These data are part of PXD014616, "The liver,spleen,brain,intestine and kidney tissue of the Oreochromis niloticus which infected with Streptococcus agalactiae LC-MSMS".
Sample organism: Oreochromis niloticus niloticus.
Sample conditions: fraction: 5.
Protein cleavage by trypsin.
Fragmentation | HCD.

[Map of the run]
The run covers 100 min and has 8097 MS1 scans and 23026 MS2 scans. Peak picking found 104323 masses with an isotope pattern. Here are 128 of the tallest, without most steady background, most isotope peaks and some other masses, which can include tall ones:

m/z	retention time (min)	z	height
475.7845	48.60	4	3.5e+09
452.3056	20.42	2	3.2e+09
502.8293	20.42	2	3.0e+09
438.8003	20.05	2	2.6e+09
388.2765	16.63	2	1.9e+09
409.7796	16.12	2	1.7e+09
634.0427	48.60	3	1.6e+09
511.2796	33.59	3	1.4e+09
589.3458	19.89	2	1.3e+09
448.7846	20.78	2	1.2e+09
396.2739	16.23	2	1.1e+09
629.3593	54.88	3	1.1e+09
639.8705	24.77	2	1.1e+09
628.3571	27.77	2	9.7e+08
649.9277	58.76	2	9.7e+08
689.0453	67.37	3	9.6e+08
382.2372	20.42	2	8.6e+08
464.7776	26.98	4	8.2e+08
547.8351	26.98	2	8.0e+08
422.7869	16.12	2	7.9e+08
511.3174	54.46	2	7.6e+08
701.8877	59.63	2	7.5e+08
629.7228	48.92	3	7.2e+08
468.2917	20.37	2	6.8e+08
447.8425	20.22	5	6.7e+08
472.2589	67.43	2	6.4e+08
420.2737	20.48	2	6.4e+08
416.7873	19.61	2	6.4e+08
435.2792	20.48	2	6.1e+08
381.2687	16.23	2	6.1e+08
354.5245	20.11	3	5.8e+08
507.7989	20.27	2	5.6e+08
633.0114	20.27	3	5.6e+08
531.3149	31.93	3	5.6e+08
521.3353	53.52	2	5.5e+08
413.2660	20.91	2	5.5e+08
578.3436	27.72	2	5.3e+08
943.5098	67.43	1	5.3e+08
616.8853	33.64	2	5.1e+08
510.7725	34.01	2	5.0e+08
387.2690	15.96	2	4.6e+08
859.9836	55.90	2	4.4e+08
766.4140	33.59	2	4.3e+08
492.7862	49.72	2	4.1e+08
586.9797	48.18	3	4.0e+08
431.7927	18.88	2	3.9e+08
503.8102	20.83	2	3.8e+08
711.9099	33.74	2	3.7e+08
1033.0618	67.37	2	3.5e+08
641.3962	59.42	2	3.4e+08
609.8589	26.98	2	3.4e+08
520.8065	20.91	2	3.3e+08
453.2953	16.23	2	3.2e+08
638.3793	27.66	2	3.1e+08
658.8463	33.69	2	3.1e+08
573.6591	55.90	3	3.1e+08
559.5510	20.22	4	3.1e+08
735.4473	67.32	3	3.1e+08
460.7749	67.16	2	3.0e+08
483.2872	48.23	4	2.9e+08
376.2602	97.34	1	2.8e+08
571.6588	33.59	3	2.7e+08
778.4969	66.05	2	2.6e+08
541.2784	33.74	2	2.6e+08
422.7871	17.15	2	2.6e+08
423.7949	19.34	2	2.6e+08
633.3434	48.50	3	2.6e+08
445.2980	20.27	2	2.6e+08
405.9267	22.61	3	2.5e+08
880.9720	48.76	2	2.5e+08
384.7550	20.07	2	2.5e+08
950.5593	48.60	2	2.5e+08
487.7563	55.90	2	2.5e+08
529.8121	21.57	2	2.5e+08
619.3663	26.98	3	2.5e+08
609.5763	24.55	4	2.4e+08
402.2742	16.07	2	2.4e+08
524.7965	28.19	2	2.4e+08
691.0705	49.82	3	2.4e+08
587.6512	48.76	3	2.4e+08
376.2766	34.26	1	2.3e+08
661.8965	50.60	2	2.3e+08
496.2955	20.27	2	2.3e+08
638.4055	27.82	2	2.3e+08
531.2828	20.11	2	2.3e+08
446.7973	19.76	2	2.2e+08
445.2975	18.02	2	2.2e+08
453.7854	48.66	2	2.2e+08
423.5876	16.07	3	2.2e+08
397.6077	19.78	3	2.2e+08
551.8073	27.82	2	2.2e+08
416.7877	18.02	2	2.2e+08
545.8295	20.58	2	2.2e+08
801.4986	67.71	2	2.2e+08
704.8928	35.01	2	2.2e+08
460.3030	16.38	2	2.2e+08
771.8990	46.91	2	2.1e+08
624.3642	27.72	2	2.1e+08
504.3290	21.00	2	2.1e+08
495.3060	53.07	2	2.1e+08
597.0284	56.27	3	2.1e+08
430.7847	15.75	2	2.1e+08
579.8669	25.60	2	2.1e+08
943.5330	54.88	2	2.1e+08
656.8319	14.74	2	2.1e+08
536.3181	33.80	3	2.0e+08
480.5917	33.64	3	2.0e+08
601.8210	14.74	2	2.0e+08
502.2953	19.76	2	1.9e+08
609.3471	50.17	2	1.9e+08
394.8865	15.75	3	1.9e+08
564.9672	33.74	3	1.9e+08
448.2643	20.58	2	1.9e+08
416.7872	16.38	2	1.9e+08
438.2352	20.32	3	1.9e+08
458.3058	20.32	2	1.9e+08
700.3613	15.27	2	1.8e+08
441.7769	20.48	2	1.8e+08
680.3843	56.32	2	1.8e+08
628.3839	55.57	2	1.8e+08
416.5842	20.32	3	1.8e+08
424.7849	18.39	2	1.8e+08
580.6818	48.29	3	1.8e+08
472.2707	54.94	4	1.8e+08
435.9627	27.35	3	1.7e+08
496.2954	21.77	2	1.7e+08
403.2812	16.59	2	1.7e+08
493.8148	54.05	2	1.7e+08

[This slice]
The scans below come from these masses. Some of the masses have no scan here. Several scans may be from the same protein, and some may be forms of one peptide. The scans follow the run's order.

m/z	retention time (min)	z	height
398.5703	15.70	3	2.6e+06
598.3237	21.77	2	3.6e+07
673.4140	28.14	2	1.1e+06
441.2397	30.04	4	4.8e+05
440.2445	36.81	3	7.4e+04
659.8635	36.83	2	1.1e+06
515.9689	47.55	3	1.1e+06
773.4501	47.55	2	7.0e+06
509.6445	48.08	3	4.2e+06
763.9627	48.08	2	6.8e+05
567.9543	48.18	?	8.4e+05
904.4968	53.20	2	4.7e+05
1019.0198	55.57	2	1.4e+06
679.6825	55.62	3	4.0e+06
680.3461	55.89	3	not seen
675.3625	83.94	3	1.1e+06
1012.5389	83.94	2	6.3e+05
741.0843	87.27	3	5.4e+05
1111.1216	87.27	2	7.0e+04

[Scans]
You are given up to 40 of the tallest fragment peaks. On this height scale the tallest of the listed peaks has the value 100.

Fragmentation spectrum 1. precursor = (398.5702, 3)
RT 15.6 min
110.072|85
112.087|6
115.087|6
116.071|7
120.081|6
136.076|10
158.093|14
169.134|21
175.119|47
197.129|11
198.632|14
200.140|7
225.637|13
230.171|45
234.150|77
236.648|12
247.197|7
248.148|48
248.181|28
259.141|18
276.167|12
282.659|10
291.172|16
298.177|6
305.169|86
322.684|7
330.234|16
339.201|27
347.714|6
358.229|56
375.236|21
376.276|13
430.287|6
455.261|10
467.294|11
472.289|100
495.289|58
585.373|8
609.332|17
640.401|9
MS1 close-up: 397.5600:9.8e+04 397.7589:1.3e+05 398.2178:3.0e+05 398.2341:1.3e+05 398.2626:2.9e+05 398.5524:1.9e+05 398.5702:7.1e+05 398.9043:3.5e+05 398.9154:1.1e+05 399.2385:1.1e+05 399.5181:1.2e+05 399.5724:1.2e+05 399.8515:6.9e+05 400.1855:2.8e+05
Best match: (+229.16)-QHNLPVTR
Confidence in the match: 99%
Other contenders: none
Fragment ions: imm H at 110.072, imm R-NH3 at 112.087, y(1)-NH3 at 158.093, internal PV-CO at 169.134, y(1) at 175.119, internal PV at 197.129, cleaved tag at 230.171, y(4)^2 at 236.648, b(2)^2 at 248.148, y(2)-NH3 at 259.141, y(2) at 276.167, internal PVT at 298.177, b(3)^2 at 305.169, a(1) at 330.234, b(1) at 358.229, y(3) at 375.236, y(4)-NH3 at 455.261, a(2) at 467.294, y(4) at 472.289, b(2) at 495.289, y(5) at 585.373, b(3) at 609.332

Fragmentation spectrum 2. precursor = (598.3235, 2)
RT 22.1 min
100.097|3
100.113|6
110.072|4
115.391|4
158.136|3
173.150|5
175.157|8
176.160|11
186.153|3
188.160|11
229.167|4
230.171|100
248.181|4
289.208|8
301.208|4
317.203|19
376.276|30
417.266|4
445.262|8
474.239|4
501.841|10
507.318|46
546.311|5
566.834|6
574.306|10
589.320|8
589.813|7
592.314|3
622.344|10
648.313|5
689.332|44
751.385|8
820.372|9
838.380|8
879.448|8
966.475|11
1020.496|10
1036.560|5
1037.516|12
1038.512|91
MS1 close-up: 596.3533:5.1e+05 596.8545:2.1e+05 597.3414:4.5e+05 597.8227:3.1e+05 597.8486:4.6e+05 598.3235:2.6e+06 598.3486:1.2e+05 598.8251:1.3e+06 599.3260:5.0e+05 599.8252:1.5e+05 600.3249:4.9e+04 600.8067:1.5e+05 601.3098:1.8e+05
Best match: unassigned

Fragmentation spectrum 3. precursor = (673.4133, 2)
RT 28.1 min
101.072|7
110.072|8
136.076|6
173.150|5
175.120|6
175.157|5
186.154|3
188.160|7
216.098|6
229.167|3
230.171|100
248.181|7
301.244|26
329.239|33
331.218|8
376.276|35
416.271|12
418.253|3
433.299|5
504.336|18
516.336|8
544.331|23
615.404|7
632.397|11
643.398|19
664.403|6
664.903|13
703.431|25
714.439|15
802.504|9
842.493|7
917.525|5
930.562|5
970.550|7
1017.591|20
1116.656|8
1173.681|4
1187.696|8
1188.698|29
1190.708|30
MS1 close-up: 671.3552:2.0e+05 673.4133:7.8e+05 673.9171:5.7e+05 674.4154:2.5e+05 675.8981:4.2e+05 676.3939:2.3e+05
Best match: (+229.16)-VSQVAQQK(+229.16)
Confidence in the match: 99%
Other contenders: none
Fragment ions: imm Q at 101.072, internal SQ at 216.098, cleaved tag at 230.171, a(1) at 301.244, b(1) at 329.239, y(1) at 376.276, b(2) at 416.271, y(2) at 504.336, a(3) at 516.336, b(3) at 544.331, a(4) at 615.404, y(3) at 632.397, b(4) at 643.398, precursor-H2O^2 at 664.403, precursor-NH3^2 at 664.903, y(4) at 703.431, b(5) at 714.439, y(5) at 802.504, b(6) at 842.493, y(6) at 930.562, b(7) at 970.550, y(7) at 1017.591

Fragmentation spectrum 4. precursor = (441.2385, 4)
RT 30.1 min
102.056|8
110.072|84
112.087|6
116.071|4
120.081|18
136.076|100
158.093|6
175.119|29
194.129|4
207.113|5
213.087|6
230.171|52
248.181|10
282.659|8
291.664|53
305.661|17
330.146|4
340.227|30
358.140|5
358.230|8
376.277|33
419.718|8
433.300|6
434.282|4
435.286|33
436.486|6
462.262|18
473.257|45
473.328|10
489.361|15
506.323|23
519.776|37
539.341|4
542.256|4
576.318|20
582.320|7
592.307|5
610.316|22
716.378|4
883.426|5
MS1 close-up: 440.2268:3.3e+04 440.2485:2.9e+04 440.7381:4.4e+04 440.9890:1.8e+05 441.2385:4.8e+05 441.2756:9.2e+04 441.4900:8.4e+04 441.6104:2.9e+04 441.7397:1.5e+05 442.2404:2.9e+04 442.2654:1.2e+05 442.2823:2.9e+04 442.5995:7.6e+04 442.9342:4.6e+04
Best match: (+229.16)-QDHIDEDFK(+229.16)R with an M+1 precursor
Confidence in the match: 99%
Other contenders: none
Fragment ions: imm E at 102.056, imm H at 110.072, imm R-NH3 at 112.087, imm F at 120.081, y(1)-NH3 at 158.093, y(1) at 175.119, cleaved tag at 230.171, b(3)^2 at 305.661, y(3)^2 at 340.227, b(1) at 358.230, b(5)^2 at 419.718, precursor-H2O^4 at 436.486, y(5)^2 at 462.262, b(2) at 473.257, y(6)^2 at 519.776, y(7)^2 at 576.318, a(3) at 582.320, b(3)-H2O at 592.307, b(3) at 610.316

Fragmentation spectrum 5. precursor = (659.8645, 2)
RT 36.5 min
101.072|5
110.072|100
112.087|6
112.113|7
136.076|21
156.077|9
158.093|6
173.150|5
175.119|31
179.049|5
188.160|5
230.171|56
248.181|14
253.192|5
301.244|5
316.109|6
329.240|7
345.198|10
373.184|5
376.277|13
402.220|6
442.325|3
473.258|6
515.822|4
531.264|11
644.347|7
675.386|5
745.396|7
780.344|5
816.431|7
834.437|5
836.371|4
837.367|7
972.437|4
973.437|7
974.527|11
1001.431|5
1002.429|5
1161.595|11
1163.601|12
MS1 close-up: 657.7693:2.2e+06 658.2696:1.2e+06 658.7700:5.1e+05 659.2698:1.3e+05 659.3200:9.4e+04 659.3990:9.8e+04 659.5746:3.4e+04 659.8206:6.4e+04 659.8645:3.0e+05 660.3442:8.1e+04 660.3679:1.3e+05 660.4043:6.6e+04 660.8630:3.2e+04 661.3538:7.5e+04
Best match: (+229.16)-DGEITAINTR
Confidence in the match: 99%
Other contenders: none
Fragment ions: imm R-NH3 at 112.087, y(1)-NH3 at 158.093, y(1) at 175.119, cleaved tag at 230.171, b(1) at 345.198, y(3)-NH3 at 373.184, b(2) at 402.220, b(3) at 531.264, b(4) at 644.347, y(6) at 675.386, b(5) at 745.396, b(6) at 816.431, y(9) at 974.527

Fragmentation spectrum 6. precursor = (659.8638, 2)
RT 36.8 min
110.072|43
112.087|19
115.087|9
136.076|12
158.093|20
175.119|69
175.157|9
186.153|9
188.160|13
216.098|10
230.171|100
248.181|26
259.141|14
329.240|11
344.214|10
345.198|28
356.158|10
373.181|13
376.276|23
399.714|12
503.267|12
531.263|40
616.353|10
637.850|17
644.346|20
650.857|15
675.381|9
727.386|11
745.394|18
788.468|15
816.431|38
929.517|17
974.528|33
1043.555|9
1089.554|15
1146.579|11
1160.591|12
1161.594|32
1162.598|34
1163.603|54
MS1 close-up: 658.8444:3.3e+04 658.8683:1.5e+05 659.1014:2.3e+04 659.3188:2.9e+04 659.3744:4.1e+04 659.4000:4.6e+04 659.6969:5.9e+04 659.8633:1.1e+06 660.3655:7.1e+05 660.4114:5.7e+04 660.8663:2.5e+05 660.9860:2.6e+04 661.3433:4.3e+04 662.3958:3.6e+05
Same precursor as scan 5 and at about the same time. Recurring here: scan 5's b(1), b(3), b(4), b(5), b(6), y(1), y(6) and y(9).
Best match: (+229.16)-DGEITAINTR
Confidence in the match: 99%
Other contenders: none
Fragment ions: imm R-NH3 at 112.087, y(1)-NH3 at 158.093, y(1) at 175.119, internal NT at 216.098, cleaved tag at 230.171, y(2)-NH3 at 259.141, b(1) at 345.198, y(3)-NH3 at 373.181, a(3) at 503.267, b(3) at 531.263, a(4) at 616.353, b(4) at 644.346, precursor-H2O^2 at 650.857, y(6) at 675.381, b(5)-H2O at 727.386, b(5) at 745.394, y(7) at 788.468, b(6) at 816.431, b(7) at 929.517, y(9) at 974.528, b(8) at 1043.555

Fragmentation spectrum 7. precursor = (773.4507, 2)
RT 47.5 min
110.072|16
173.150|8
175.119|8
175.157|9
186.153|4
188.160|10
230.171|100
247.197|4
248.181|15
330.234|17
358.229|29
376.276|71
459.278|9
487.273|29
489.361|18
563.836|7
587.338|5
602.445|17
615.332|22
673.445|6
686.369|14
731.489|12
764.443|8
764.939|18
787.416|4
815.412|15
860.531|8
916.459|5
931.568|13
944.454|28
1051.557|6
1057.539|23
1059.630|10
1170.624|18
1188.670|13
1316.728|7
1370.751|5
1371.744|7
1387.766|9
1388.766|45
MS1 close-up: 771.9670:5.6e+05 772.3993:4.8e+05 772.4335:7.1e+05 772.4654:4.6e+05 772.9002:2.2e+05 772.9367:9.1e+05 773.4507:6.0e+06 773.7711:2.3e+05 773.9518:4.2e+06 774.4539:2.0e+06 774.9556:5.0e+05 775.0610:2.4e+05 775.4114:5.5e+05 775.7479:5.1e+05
Best match: (+229.16)-QEQAEELIK(+229.16)
Confidence in the match: 99%
Other contenders: none
Fragment ions: cleaved tag at 230.171, a(1) at 330.234, b(1) at 358.229, y(1) at 376.276, a(2) at 459.278, b(2) at 487.273, y(2) at 489.361, a(3) at 587.338, y(3) at 602.445, b(3) at 615.332, b(4) at 686.369, y(4) at 731.489, precursor-H2O^2 at 764.443, precursor-NH3^2 at 764.939, a(5) at 787.416, b(5) at 815.412, y(5) at 860.531, a(6) at 916.459, y(6) at 931.568, b(6) at 944.454, b(7) at 1057.539, y(7) at 1059.630, b(8) at 1170.624, y(8) at 1188.670

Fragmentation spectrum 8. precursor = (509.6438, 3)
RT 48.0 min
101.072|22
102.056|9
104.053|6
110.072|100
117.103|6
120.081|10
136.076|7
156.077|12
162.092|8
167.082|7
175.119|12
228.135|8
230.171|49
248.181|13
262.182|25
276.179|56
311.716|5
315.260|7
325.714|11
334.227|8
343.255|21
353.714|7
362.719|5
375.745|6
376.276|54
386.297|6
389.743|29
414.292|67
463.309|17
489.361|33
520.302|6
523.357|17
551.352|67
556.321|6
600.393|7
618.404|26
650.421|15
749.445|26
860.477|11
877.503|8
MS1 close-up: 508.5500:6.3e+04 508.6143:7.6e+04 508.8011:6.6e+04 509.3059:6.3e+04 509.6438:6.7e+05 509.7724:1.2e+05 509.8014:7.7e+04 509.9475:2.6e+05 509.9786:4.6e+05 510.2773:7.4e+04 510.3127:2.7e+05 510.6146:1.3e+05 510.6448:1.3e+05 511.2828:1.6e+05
Best match: (+229.16)-LAHVQMELK(+229.16)
Confidence in the match: 99%
Other contenders: none
Fragment ions: imm Q at 101.072, imm E at 102.056, imm M at 104.053, imm H at 110.072, internal VQ at 228.135, cleaved tag at 230.171, b(3)^2 at 276.179, a(1) at 315.260, b(4)^2 at 325.714, b(1) at 343.255, y(1) at 376.276, a(2) at 386.297, b(5)^2 at 389.743, b(2) at 414.292, y(2) at 489.361, a(3) at 523.357, b(3) at 551.352, y(3)-H2O at 600.393, y(3) at 618.404, b(4) at 650.421, y(4) at 749.445, y(5)-NH3 at 860.477, y(5) at 877.503

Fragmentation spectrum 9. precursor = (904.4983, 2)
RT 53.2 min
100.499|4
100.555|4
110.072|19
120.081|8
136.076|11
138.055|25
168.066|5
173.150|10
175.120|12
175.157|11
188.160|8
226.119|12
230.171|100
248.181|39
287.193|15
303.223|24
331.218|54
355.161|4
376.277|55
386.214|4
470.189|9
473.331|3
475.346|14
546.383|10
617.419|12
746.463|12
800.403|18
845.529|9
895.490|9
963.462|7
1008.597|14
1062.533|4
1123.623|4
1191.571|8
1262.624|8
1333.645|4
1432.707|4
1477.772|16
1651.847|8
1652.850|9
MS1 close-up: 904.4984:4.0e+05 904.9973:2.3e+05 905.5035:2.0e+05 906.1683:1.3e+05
Best match: (+229.16)-TPQEDYVEAAVK(+229.16)
Confidence in the match: 99%
Other contenders: none
Fragment ions: imm Y at 136.076, internal PQ at 226.119, cleaved tag at 230.171, a(1) at 303.223, b(1) at 331.218, internal PQE at 355.161, y(1) at 376.277, internal PQED at 470.189, y(2) at 475.346, y(3) at 546.383, y(4) at 617.419, y(5) at 746.463, b(5) at 800.403, y(6) at 845.529, precursor-H2O^2 at 895.490, b(6) at 963.462, y(7) at 1008.597, b(7) at 1062.533, y(8) at 1123.623, b(8) at 1191.571, b(9) at 1262.624, b(10) at 1333.645, b(11) at 1432.707, y(11) at 1477.772

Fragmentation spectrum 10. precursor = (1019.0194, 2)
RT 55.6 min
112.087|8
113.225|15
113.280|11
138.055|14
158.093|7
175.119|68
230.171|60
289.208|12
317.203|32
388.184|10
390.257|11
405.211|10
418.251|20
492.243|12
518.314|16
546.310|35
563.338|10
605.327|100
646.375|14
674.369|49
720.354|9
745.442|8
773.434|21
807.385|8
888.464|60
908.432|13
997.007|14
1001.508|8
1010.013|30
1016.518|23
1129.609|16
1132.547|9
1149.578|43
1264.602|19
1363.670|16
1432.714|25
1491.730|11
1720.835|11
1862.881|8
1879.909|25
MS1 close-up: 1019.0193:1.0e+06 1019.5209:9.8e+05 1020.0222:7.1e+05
Best match: (+229.16)-STQQVDQLTSDLSTER
Confidence in the match: 99%
Other contenders: none
Fragment ions: imm R-NH3 at 112.087, y(1)-NH3 at 158.093, y(1) at 175.119, cleaved tag at 230.171, a(1) at 289.208, b(1) at 317.203, y(3)-NH3 at 388.184, a(2) at 390.257, y(3) at 405.211, b(2) at 418.251, y(4) at 492.243, a(3) at 518.314, b(3) at 546.310, y(5) at 605.327, a(4) at 646.375, b(4) at 674.369, y(6) at 720.354, a(5) at 745.442, b(5) at 773.434, y(7) at 807.385, b(6) at 888.464, y(8) at 908.432, precursor-H2O^2 at 1010.013, b(7) at 1016.518, b(8) at 1129.609, y(10)-NH3 at 1132.547, y(10) at 1149.578, y(11) at 1264.602, y(12) at 1363.670, b(11) at 1432.714, y(13) at 1491.730, y(15) at 1720.835

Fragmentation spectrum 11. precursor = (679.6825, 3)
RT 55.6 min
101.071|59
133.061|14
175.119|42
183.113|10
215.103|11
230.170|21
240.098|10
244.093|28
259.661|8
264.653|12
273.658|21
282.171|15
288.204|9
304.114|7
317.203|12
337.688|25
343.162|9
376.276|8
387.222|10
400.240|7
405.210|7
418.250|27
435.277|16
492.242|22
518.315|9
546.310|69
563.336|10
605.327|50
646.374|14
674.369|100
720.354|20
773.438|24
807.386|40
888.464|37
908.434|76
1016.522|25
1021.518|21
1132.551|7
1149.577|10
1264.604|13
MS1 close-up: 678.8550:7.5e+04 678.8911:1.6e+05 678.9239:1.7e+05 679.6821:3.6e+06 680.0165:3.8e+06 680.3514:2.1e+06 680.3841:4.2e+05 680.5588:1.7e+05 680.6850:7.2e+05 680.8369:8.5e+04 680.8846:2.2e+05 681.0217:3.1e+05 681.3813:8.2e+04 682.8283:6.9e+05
Same neutral mass as scan 10, in a different charge state and at about the same time. The peaks in common include that scan's y(3), y(4), y(5), y(6), y(7), y(8), y(10) and y(11).
Best match: (+229.16)-STQQVDQLTSDLSTER
Confidence in the match: 99%
Other contenders: none
Fragment ions: imm Q at 101.071, y(1) at 175.119, internal VD at 215.103, cleaved tag at 230.170, internal DQ at 244.093, internal TSD at 304.114, b(1) at 317.203, internal QVD at 343.162, b(2)-H2O at 400.240, y(3) at 405.210, b(2) at 418.250, y(4) at 492.242, a(3) at 518.315, b(3) at 546.310, y(5) at 605.327, a(4) at 646.374, b(4) at 674.369, y(6) at 720.354, b(5) at 773.438, y(7) at 807.386, b(6) at 888.464, y(8) at 908.434, b(7) at 1016.522, y(9) at 1021.518, y(10)-NH3 at 1132.551, y(10) at 1149.577, y(11) at 1264.604

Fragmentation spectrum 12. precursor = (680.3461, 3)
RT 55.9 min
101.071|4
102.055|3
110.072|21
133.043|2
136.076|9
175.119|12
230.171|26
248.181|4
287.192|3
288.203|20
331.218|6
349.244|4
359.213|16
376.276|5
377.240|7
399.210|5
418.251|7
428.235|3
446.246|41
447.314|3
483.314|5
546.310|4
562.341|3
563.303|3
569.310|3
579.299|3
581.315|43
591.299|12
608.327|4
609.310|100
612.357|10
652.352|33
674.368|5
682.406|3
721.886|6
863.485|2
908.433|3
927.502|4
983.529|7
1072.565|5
Best match: (+229.16)-STQQVDQ(+0.98)LTSDLSTER with an M+1 precursor
Confidence in the match: 40%
Other contenders: (+229.16)-STQQVDQLTSDLSTER with an M+2 precursor (5%); another sequence or form (55%)
The extra dalton could be deamidation or an isotope peak.
Fragment ions, taking the likeliest candidate: imm Q at 101.071, imm E at 102.055, y(1) at 175.119, cleaved tag at 230.171, b(2) at 418.251, b(3) at 546.310, b(4) at 674.368, y(8) at 908.433

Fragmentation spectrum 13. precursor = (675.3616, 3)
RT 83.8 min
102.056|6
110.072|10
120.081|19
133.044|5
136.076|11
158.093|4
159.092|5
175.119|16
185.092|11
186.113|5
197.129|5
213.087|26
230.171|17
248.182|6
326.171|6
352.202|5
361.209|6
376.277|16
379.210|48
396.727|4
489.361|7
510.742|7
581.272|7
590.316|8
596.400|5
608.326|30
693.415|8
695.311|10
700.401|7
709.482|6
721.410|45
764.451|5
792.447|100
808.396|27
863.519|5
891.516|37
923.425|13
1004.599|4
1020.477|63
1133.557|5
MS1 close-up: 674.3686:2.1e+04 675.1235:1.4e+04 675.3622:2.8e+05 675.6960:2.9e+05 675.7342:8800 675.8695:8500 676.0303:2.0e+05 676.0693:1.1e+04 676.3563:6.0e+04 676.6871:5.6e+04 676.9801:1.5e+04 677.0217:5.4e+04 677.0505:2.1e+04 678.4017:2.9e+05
Best match: (+229.16)-FGSSLAVLPDLNSDGFR
Confidence in the match: 99%
Other contenders: none
Fragment ions: imm F at 120.081, y(1)-NH3 at 158.093, y(1) at 175.119, internal PD-CO at 185.092, internal PD at 213.087, cleaved tag at 230.171, internal LPD at 326.171, y(3) at 379.210, y(9)^2 at 510.742, y(5) at 581.272, b(4)-H2O at 590.316, b(4) at 608.326, a(5) at 693.415, y(6) at 695.311, b(5) at 721.410, a(6) at 764.451, b(6) at 792.447, y(7) at 808.396, a(7) at 863.519, b(7) at 891.516, y(8) at 923.425, b(8) at 1004.599, y(9) at 1020.477, y(10) at 1133.557

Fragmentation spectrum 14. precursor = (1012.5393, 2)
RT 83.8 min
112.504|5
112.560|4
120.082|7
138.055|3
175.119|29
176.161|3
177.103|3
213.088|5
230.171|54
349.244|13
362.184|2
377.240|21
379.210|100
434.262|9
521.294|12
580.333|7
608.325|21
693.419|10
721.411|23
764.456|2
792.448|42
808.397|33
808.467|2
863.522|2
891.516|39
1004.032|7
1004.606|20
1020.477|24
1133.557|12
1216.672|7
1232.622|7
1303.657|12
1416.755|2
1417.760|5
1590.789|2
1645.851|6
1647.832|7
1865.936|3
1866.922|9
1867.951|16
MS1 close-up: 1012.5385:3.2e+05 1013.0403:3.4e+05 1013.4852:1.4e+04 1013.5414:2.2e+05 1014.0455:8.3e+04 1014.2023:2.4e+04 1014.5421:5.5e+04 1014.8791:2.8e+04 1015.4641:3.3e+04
Same neutral mass as scan 13, at another charge and at about the same time. Recurring here: that scan's b(6), b(7), b(8), y(1), y(3), y(7), y(9) and y(10).
Best match: (+229.16)-FGSSLAVLPDLNSDGFR
Confidence in the match: 99%
Other contenders: none
Fragment ions: imm F at 120.082, y(1) at 175.119, internal PD at 213.088, cleaved tag at 230.171, a(1) at 349.244, y(3)-NH3 at 362.184, b(1) at 377.240, y(3) at 379.210, b(2) at 434.262, b(3) at 521.294, a(4) at 580.333, b(4) at 608.325, a(5) at 693.419, b(5) at 721.411, a(6) at 764.456, b(6) at 792.448, y(7) at 808.397, a(7) at 863.522, b(7) at 891.516, precursor-NH3^2 at 1004.032, b(8) at 1004.606, y(9) at 1020.477, y(10) at 1133.557, b(10) at 1216.672, y(11) at 1232.622, y(12) at 1303.657, y(13) at 1416.755, b(14) at 1645.851, y(16) at 1647.832

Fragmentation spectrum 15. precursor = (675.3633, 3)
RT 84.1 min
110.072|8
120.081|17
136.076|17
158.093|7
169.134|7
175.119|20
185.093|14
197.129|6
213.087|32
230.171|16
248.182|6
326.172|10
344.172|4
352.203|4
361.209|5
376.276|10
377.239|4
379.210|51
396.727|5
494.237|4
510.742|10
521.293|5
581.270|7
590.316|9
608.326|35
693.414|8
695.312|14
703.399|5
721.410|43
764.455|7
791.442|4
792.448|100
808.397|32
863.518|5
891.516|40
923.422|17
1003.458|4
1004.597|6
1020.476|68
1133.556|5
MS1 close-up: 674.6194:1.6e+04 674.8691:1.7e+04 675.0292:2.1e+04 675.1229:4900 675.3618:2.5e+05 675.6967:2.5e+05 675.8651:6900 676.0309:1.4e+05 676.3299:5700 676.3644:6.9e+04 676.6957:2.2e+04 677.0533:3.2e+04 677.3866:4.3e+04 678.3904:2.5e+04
The same neutral mass as scan 14, in a different charge state and at about the same time. Recurring here: scan 14's b(6), b(7), b(8), y(1), y(3), y(7), y(9) and y(10).
Best match: (+229.16)-FGSSLAVLPDLNSDGFR
Confidence in the match: 99%
Other contenders: none
Fragment ions: imm F at 120.081, y(1)-NH3 at 158.093, y(1) at 175.119, internal PD-CO at 185.093, internal PD at 213.087, cleaved tag at 230.171, internal LPD at 326.172, b(1) at 377.239, y(3) at 379.210, y(4) at 494.237, y(9)^2 at 510.742, b(3) at 521.293, y(5) at 581.270, b(4)-H2O at 590.316, b(4) at 608.326, a(5) at 693.414, y(6) at 695.312, b(5)-H2O at 703.399, b(5) at 721.410, a(6) at 764.455, b(6) at 792.448, y(7) at 808.397, a(7) at 863.518, b(7) at 891.516, y(8) at 923.422, y(9)-NH3 at 1003.458, b(8) at 1004.597, y(9) at 1020.476, y(10) at 1133.556

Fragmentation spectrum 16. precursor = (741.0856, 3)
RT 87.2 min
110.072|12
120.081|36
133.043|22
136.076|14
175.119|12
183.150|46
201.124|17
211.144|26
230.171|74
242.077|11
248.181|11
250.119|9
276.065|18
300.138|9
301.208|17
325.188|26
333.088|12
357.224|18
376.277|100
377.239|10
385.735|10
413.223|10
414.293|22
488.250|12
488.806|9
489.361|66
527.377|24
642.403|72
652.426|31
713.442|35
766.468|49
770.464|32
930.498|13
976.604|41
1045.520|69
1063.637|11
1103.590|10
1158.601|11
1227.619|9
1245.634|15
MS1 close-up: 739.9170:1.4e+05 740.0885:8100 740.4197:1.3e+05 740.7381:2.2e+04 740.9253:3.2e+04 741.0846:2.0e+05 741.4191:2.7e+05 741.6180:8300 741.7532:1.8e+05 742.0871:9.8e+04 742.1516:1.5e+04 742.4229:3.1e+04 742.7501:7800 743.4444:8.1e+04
Best match: (+229.16)-ALLDAGC(+57.02)DLSPLNYIK(+229.16)
Confidence in the match: 99%
Other contenders: none
Fragment ions: imm C(cam) at 133.043, imm Y at 136.076, internal PL-CO at 183.150, internal LS at 201.124, internal PL at 211.144, cleaved tag at 230.171, internal C(+57.02)D at 276.065, b(1) at 301.208, internal PLN at 325.188, internal GC(+57.02)D at 333.088, y(1) at 376.277, b(2) at 414.293, internal PLNY at 488.250, y(6)^2 at 488.806, y(2) at 489.361, b(3) at 527.377, b(4) at 642.403, y(3) at 652.426, b(5) at 713.442, y(4) at 766.468, b(6) at 770.464, b(7) at 930.498, y(6) at 976.604, b(8) at 1045.520, y(7) at 1063.637, b(9) at 1158.601, b(10)-H2O at 1227.619, b(10) at 1245.634

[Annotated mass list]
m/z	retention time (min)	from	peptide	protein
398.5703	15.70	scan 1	(+229.16)-QHNLPVTR	SCFD1
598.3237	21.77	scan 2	no label	-
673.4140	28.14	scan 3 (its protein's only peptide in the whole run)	(+229.16)-VSQVAQQK(+229.16)	TAF4 (rests on one peptide)
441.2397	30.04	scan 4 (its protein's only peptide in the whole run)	(+229.16)-QDHIDEDFK(+229.16)R with an M+1 precursor	ferroxidase (I3KHH1) (rests on one peptide)
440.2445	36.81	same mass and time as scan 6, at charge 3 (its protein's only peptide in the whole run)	(+229.16)-DGEITAINTR	ferroxidase (I3KHH1) (rests on one peptide)
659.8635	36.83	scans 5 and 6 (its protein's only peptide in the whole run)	(+229.16)-DGEITAINTR	ferroxidase (I3KHH1) (rests on one peptide)
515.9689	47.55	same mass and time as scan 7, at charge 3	(+229.16)-QEQAEELIK(+229.16)	MYH9
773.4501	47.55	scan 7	(+229.16)-QEQAEELIK(+229.16)	MYH9
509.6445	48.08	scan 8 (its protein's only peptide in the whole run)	(+229.16)-LAHVQMELK(+229.16)	GALK2 (rests on one peptide)
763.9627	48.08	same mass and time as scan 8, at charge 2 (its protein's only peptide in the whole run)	(+229.16)-LAHVQMELK(+229.16)	GALK2 (rests on one peptide)
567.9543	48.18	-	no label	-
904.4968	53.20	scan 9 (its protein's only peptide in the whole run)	(+229.16)-TPQEDYVEAAVK(+229.16)	DHX38 (rests on one peptide)
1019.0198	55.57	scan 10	(+229.16)-STQQVDQLTSDLSTER	MYH9
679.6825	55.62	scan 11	(+229.16)-STQQVDQLTSDLSTER	MYH9
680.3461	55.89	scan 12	(+229.16)-STQQVDQ(+0.98)LTSDLSTER with an M+1 precursor (only a guess)	MYH9, if the peptide is right
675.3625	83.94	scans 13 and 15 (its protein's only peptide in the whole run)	(+229.16)-FGSSLAVLPDLNSDGFR	VWFA domain-containing protein (A0A669EDW2) (rests on one peptide)
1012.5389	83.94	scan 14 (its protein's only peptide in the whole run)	(+229.16)-FGSSLAVLPDLNSDGFR	VWFA domain-containing protein (A0A669EDW2) (rests on one peptide)
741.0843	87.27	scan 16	(+229.16)-ALLDAGC(+57.02)DLSPLNYIK(+229.16)	SCFD1
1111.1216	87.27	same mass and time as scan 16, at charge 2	(+229.16)-ALLDAGC(+57.02)DLSPLNYIK(+229.16)	SCFD1

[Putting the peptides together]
- Scans 1 and 16: 2 peptides of Sec1 family domain-containing protein 1 (SCFD1, I3J0D3). These scans cover residues 469-484 and 532-539 of its 632 residues.
- Scans 4, 5 and 6: 2 peptides of ferroxidase (f5, I3KHH1). These scans cover residues 372-381 and 1666-1675 of its 1964 residues.
- Scans 7, 10 and 11: 2 peptides of Myosin-9 (MYH9, A0A669CLZ4). These scans cover residues 865-873 and 1759-1774 of its 1960 residues. Scan 12 may belong here too.